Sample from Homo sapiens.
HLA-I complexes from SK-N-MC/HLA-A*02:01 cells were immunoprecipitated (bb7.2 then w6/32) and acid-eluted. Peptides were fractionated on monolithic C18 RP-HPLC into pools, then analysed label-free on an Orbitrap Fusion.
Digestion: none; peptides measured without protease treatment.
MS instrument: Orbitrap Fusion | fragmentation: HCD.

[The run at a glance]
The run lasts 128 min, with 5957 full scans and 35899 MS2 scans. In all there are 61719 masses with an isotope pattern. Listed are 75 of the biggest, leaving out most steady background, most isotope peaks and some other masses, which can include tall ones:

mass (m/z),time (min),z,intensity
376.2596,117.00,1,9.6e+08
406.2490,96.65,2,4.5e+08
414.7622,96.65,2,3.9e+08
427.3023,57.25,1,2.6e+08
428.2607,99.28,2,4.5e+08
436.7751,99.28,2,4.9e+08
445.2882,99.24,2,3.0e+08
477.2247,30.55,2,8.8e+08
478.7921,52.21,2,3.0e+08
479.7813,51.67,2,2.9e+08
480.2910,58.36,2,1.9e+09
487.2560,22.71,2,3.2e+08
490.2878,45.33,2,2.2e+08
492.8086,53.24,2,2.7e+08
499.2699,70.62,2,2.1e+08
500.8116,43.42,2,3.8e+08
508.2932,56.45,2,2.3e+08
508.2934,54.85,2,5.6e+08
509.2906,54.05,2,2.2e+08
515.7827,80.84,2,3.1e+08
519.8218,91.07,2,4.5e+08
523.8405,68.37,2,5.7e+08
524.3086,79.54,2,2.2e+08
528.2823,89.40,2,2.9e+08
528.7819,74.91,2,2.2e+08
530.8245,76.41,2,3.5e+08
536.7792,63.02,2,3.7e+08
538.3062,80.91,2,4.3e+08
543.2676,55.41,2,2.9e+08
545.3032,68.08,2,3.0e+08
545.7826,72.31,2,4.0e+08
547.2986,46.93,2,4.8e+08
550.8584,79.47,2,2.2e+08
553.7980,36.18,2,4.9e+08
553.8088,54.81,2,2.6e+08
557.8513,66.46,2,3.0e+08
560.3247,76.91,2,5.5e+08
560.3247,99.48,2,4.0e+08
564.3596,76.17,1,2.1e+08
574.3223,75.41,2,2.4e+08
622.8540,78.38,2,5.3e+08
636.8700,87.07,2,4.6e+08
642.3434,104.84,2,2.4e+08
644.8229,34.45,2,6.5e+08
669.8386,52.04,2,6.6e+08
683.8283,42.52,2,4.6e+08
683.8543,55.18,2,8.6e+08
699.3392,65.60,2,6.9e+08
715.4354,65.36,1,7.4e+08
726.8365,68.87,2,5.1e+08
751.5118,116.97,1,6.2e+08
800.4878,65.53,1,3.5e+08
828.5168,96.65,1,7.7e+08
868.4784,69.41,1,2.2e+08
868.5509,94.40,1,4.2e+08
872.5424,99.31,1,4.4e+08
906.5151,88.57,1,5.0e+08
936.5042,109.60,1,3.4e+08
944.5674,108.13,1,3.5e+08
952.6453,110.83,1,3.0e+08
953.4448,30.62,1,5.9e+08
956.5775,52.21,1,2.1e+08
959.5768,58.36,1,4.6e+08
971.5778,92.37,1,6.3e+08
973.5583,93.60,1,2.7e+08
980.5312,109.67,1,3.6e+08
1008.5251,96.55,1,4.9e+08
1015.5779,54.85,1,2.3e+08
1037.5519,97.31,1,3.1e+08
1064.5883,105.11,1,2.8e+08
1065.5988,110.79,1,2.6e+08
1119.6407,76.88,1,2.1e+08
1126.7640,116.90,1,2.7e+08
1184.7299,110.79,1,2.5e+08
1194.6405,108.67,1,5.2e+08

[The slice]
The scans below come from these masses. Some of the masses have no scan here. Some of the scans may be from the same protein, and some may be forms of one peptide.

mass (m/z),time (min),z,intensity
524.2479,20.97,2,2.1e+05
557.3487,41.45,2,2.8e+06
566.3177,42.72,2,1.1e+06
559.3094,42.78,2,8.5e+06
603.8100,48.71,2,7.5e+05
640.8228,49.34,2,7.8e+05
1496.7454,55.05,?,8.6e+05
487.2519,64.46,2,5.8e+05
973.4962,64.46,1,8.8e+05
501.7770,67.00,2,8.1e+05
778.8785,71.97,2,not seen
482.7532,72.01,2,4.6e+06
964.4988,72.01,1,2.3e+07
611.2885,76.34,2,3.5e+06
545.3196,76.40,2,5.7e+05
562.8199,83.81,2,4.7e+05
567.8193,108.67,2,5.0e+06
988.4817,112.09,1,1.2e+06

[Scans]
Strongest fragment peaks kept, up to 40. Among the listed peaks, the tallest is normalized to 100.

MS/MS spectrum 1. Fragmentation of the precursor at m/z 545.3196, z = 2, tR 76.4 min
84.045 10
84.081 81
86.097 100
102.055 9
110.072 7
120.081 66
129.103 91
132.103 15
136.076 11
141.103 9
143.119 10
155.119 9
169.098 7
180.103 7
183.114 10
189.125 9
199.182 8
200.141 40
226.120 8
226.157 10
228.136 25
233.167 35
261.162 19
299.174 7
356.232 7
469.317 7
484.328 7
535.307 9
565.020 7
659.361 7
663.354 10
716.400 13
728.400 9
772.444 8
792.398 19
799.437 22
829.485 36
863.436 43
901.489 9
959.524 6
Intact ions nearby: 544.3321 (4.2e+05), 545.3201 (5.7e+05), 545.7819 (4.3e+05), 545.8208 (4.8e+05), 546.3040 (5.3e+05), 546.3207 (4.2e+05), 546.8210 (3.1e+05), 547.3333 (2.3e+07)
Matched peaks:
86.097 Imm-L/I
84.081 Imm-K-17
120.081 Imm-F
829.485 y7
233.167 a2
261.162 b2
132.103 y1
716.400 b6
469.317 y4-18
356.232 b3-18
ID: FILNDLNKI (prob. 50%); alternatively another sequence or form (prob. 50%)

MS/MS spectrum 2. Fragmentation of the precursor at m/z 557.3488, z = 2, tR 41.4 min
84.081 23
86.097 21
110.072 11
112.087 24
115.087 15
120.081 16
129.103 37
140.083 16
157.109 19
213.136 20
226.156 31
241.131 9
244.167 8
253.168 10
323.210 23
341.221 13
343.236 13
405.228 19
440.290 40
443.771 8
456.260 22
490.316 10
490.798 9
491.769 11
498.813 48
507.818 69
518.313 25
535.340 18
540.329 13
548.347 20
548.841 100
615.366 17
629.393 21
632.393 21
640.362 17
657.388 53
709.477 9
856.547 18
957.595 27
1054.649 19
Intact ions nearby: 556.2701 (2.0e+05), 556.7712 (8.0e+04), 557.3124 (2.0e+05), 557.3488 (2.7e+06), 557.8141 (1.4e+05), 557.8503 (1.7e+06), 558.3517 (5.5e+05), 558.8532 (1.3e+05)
Matched peaks:
548.841 parent-17^2
657.388 b5-17
498.813 b8^2
440.290 y4
226.156 int(PK)
957.595 y8
518.313 b4
112.087 Imm-R-17
84.081 Imm-K-17
323.210 int(PPK)
86.097 Imm-L/I
548.347 parent-18^2
405.228 b3
856.547 y7
120.081 Imm-F
343.236 y3
490.316 a4
241.131 b2-17
709.477 y6
ID: RTFLRPPKV (prob. 99%)

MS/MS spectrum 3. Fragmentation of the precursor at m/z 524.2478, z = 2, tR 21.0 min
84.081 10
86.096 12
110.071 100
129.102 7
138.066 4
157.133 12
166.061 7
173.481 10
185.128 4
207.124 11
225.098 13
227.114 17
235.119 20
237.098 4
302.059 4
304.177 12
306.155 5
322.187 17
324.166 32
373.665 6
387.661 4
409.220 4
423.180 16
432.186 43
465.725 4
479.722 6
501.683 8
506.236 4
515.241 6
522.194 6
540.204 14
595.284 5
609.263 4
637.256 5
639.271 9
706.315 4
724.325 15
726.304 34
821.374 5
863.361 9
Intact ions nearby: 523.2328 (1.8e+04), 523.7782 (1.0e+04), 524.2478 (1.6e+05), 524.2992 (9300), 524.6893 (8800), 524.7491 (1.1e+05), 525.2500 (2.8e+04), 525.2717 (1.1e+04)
Matched peaks:
110.071 Imm-H
432.186 y8^2
726.304 y7
324.166 y3
235.119 int(PH)
322.187 b3
227.114 y2
423.180 y8-18^2
724.325 b7
225.098 int(HS)
86.096 Imm-L/I
157.133 a2
304.177 b3-18
207.124 int(PH-28)
863.361 y8
639.271 y6
515.241 parent-18^2
479.722 b9^2
306.155 y3-18
595.284 b6
821.374 b8
706.315 b7-18
185.128 b2
409.220 b4
ID: ALHSGEEPHA (prob. 99%)

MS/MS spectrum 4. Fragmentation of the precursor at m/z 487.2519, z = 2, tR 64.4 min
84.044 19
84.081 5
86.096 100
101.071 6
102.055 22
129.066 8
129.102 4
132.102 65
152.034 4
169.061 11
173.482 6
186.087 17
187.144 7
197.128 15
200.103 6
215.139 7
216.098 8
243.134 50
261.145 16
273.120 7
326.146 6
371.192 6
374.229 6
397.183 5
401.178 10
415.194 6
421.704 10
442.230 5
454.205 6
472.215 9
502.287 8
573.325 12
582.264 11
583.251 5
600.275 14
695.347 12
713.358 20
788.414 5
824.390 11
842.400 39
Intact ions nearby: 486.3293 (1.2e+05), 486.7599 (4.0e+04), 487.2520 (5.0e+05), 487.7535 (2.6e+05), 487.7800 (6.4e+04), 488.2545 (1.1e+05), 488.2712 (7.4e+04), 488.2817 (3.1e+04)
Matched peaks:
86.096 Imm-L/I
132.102 y1
243.134 y2-18
842.400 b10
102.055 Imm-E
713.358 b9
84.044 Imm-E-18
186.087 b2
261.145 y2
600.275 b8
695.347 b9-18
573.325 y6
169.061 b2-17
582.264 b8-18
824.390 b10-18
401.178 b5
472.215 b6
216.098 int(QS)
129.066 int(GA)
502.287 y5
273.120 b3
101.071 Imm-Q
200.103 int(GAA)
454.205 b6-18
374.229 y3
371.192 int(GALE)
583.251 b8-17
788.414 y9
ID: GQSGAAGALEL (prob. 99%)

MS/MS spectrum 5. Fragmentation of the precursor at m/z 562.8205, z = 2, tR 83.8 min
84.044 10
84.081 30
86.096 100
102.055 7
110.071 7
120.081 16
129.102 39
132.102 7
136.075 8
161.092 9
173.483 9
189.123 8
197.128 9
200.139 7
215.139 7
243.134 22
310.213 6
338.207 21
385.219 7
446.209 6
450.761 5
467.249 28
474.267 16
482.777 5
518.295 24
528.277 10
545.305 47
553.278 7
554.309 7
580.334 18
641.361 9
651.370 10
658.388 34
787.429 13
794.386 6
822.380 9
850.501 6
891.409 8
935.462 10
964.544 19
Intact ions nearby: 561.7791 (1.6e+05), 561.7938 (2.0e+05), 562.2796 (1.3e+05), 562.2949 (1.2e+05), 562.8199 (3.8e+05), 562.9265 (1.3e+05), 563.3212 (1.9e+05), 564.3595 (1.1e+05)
Matched peaks:
86.096 Imm-L/I
545.305 y6
658.388 y7
84.081 Imm-K-17
467.249 b4
518.295 b10^2
243.134 int(LE)
338.207 b3
964.544 b9
580.334 b5
474.267 y5
787.429 y8
528.277 y6-17
84.044 a1
651.370 b6
161.092 y2
641.361 y7-17
197.128 a2
215.139 int(LE-28)
102.055 Imm-E
200.139 int(AK)
385.219 int(AKAN)
554.309 parent-17^2
310.213 a3
850.501 b8
482.777 b9^2
450.761 y9^2
ID: [-17.0265]-QLLEIAKANAA (prob. 99%)

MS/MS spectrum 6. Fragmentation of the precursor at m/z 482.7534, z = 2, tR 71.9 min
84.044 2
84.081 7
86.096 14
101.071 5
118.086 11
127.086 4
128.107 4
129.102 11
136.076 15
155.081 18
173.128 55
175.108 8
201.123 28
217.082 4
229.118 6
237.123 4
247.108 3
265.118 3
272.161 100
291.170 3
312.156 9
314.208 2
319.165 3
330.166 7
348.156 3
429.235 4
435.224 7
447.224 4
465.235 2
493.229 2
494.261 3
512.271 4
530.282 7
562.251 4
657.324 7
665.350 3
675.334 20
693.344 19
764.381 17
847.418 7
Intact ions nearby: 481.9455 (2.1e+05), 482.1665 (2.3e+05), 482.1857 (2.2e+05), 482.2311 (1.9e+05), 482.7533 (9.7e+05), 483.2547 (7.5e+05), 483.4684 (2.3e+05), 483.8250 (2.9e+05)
Matched peaks:
272.161 y3
173.128 a2
201.123 b2
675.334 b6-18
693.344 b6
155.081 int(PG)
764.381 y7
136.076 Imm-Y
86.096 Imm-L/I
118.086 y1
312.156 int(LDT-18)
175.108 y2
435.224 y4
847.418 b8
330.166 int(LDT)
530.282 b5
229.118 int(LD)
512.271 b5-18
217.082 int(DT)
429.235 b4
237.123 int(TY-28)
127.086 int(PG-28)
665.350 a6
247.108 int(TY-18)
265.118 int(TY)
314.208 b3
493.229 int(LDTY)
ID: TVLDTYPGV (prob. 99%)

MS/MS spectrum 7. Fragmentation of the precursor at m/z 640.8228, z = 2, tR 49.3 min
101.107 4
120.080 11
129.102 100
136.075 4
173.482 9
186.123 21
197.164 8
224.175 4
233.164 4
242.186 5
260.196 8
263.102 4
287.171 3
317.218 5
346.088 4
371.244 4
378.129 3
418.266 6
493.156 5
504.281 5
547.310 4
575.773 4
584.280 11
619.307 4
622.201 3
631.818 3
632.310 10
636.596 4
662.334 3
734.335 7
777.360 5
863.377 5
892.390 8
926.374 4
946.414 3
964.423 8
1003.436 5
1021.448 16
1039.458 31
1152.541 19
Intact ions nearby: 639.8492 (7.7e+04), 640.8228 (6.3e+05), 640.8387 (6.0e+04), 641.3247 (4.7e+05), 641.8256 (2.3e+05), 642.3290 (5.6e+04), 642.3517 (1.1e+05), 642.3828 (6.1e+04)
Matched peaks:
1039.458 y9
186.123 int(GK)
1152.541 y10
1021.448 b9
120.080 Imm-F
632.310 parent-17^2
892.390 y8
260.196 y2
964.423 b8
734.335 b6
418.266 y4
1003.436 b9-18
242.186 b2
317.218 y3
504.281 b4
777.360 y7
493.156 int(FDDD)
863.377 b7
224.175 b2-18
619.307 b5
263.102 int(FD)
346.088 int(DDD)
547.310 y5
371.244 b3-18
101.107 a1
631.818 parent-18^2
946.414 b8-18
662.334 y6
287.171 int(TGK)
378.129 int(FDD)
ID: KLFDDDETGKI (prob. 99%)

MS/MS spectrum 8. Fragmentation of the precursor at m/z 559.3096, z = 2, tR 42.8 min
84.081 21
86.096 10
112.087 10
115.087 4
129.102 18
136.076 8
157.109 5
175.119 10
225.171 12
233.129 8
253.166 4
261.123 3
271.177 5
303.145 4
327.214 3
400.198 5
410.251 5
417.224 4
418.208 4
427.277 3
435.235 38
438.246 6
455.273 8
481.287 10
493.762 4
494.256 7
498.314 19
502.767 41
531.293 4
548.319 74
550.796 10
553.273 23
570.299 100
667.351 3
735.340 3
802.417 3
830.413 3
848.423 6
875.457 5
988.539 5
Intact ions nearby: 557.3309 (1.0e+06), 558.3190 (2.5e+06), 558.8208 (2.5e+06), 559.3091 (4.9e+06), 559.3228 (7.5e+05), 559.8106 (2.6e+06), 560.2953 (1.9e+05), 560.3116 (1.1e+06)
Matched peaks:
570.299 b5
548.319 y4
553.273 b5-17
86.096 Imm-L/I
550.796 parent-17^2
112.087 Imm-R-17
233.129 int(PY-28)
136.076 Imm-Y
455.273 b4
438.246 b4-17
848.423 y7
271.177 y2-17
493.762 b8^2
253.166 b2-17
417.224 int(PYR)
531.293 y4-17
667.351 b6
802.417 a7
427.277 a4
830.413 b7
327.214 b3
261.123 int(PY)
ID: RLGQDPYRL (prob. 99%)

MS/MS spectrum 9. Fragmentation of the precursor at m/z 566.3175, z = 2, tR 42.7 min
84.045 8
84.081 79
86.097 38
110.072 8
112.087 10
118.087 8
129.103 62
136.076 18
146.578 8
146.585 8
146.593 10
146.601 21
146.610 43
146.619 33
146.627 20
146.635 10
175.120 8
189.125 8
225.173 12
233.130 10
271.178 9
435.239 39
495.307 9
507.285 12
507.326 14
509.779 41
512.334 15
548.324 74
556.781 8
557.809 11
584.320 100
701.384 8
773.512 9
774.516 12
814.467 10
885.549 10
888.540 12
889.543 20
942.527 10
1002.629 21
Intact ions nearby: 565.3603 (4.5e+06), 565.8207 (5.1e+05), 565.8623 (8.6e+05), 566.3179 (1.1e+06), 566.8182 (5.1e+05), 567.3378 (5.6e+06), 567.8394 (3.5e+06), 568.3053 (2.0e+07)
Matched peaks:
584.320 b5
548.324 y4
86.097 Imm-L/I
136.076 Imm-Y
557.809 parent-17^2
112.087 Imm-R-17
271.178 y2-17
84.045 Imm-Q-17
ID: RLAQDPYRL (prob. 60%); alternatively another sequence or form (prob. 40%)

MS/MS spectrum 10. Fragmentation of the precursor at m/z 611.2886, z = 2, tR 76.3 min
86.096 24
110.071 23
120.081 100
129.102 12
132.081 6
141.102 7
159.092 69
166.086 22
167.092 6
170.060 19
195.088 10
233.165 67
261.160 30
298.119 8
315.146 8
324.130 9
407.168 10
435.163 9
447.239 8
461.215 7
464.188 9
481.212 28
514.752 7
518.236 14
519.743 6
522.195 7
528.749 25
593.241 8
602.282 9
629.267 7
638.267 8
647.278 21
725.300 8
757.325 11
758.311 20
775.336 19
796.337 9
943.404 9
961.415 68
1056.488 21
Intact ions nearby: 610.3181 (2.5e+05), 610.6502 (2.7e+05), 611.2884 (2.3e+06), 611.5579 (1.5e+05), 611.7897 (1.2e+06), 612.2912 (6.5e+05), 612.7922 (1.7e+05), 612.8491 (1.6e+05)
Matched peaks:
120.081 Imm-F
159.092 Imm-W
961.415 y8
233.165 a2
261.160 b2
481.212 y8^2
528.749 b9^2
86.096 Imm-L/I
110.071 Imm-H
166.086 y1
647.278 y6
1056.488 b9
758.311 y7-17
775.336 y7
518.236 y5
757.325 y7-18
195.088 int(GH)
943.404 y8-18
602.282 parent-18^2
324.130 int(EGH)
315.146 int(WQ)
447.239 b3
461.215 y4
629.267 y6-18
167.092 int(GH-28)
519.743 b9-18^2
ID: FLWQEGHSAF (prob. 99%)

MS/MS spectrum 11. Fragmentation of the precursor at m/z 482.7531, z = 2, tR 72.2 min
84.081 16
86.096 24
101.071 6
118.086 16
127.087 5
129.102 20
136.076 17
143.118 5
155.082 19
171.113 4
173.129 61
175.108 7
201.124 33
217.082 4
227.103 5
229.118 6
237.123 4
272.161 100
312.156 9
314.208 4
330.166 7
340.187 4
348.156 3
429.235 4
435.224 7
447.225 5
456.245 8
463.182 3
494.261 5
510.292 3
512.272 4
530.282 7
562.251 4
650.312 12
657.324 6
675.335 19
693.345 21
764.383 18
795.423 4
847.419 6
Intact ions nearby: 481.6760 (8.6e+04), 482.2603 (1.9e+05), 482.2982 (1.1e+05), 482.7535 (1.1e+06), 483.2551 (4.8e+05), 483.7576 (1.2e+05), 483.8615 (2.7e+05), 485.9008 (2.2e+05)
The same precursor as scan 6 and at about the same time. Recurring here: scan 6's b5, b6, b8, y1, y2, y3, y4 and y7.
Matched peaks:
272.161 y3
173.129 a2
201.124 b2
86.096 Imm-L/I
693.345 b6
155.082 int(PG)
675.335 b6-18
764.383 y7
136.076 Imm-Y
118.086 y1
312.156 int(LDT-18)
435.224 y4
175.108 y2
530.282 b5
330.166 int(LDT)
229.118 int(LD)
847.419 b8
127.087 int(PG-28)
314.208 b3
217.082 int(DT)
429.235 b4
512.272 b5-18
ID: TVLDTYPGV (prob. 99%)

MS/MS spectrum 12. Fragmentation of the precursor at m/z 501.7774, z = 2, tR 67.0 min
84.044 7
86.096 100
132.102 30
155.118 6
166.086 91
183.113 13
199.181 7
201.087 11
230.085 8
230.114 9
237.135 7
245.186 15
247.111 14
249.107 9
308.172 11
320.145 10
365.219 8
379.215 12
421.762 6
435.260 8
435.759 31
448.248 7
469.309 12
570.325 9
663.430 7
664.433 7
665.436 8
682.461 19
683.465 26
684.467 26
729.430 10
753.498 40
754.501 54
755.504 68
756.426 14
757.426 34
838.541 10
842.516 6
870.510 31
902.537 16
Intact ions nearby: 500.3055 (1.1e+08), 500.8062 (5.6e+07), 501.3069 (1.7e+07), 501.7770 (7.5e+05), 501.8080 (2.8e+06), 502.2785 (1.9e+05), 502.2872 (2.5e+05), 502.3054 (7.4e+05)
Matched peaks:
86.096 Imm-L/I
756.426 y7-17
201.087 y2-18
320.145 y3
230.114 b2
570.325 b5
84.044 Imm-E-18
ID: TQLQVLTEA (prob. 90%)

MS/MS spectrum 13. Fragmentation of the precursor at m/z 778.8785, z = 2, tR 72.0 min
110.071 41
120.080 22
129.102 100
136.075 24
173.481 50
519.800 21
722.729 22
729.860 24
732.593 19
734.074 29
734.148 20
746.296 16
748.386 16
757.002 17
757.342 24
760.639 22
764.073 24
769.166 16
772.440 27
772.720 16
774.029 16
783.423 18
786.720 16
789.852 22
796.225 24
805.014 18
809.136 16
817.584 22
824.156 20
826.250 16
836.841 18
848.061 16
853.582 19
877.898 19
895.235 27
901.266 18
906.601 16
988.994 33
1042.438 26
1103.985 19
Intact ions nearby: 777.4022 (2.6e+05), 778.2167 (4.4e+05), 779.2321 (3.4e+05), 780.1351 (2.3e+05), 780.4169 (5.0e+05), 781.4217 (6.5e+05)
Matched peaks: nothing assigned
ID: no confident match

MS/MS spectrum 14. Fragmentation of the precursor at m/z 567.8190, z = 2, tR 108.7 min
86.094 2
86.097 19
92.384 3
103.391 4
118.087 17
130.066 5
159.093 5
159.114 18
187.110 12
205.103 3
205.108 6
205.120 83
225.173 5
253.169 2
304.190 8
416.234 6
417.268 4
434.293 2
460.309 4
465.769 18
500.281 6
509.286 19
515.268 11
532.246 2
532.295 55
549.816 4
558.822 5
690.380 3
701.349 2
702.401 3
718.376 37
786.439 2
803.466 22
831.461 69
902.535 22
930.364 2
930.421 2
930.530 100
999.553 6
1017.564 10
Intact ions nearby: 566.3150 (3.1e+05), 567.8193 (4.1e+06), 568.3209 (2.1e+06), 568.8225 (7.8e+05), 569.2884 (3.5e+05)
Matched peaks:
930.530 b7
205.120 y2
831.461 b6
532.295 b4
718.376 b5
803.466 a6
902.535 a7
86.097 Imm-L/I
509.286 b8^2
465.769 b7^2
118.087 y1
187.110 y2-18
515.268 b4-17
1017.564 b8
304.190 y3
416.234 b6^2
500.281 b8-18^2
999.553 b8-18
558.822 parent-18^2
159.093 Imm-W
417.268 b3
690.380 a5
701.349 b5-17
253.169 b2-17
ID: RLFDWLVSV (prob. 99%)

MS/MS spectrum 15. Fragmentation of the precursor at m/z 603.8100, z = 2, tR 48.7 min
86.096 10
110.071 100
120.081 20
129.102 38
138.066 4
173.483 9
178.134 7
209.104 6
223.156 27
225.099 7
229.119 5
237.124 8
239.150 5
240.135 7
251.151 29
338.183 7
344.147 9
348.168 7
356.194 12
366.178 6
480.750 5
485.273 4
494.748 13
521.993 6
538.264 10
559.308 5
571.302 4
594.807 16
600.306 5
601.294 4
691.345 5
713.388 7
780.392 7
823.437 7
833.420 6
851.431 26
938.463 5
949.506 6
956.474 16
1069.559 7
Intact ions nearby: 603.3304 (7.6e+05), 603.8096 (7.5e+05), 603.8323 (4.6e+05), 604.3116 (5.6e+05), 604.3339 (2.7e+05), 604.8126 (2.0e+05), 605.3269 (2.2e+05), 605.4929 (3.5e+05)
Matched peaks:
110.071 Imm-H
251.151 b2
223.156 a2
851.431 b8
594.807 parent-18^2
956.474 y9
494.748 b9^2
356.194 y3
538.264 b10^2
86.096 Imm-L/I
338.183 a3
780.392 b7
1069.559 y10
225.099 int(HS)
348.168 b3-18
823.437 y8-18
366.178 b3
209.104 int(AH)
833.420 b8-18
938.463 y9-18
691.345 b6-18
229.119 int(LD)
ID: HLDELTAAHSL (prob. 99%)
Further peaks fit a co-eluting peptide: KQLDDLKGAFA (2+), giving y2 237.124, b4 485.273, b5 600.306, b6 713.388, y9 949.506

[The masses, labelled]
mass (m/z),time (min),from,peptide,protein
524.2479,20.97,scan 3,ALHSGEEPHA,SON
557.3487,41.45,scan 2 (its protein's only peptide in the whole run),RTFLRPPKV,DNAJC8 (rests on one peptide)
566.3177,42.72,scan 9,RLAQDPYRL (uncertain),"SON, if the peptide is right"
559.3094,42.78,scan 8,RLGQDPYRL,SON
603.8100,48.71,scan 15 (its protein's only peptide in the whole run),HLDELTAAHSL,WRAP53 (rests on one peptide)
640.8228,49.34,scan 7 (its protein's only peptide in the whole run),KLFDDDETGKI,CETN2 (rests on one peptide)
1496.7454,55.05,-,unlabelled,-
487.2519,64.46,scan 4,GQSGAAGALEL,SON
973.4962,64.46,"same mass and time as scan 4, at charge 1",GQSGAAGALEL,SON
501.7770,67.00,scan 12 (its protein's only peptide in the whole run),TQLQVLTEA,PEF1 (rests on one peptide)
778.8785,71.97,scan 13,unlabelled,-
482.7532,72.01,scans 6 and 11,TVLDTYPGV,SON
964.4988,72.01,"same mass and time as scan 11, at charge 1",TVLDTYPGV,SON
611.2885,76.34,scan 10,FLWQEGHSAF,EPRS1
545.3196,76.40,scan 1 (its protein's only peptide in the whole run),FILNDLNKI (uncertain),"DNAH17, if the peptide is right (rests on one peptide)"
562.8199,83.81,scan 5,[-17.0265]-QLLEIAKANAA,SON
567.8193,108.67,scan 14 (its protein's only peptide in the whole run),RLFDWLVSV,MYO19 (rests on one peptide)
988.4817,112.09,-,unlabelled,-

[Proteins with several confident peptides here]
- Scans 3, 4, 5, 6, 8 and 11: 5 peptides of Protein SON (SON, P18583). These scans cover residues 610-620, 943-951, 1506-1515, 1576-1584 and 2057-2067 of its 2426 residues. Scan 9 may belong here too.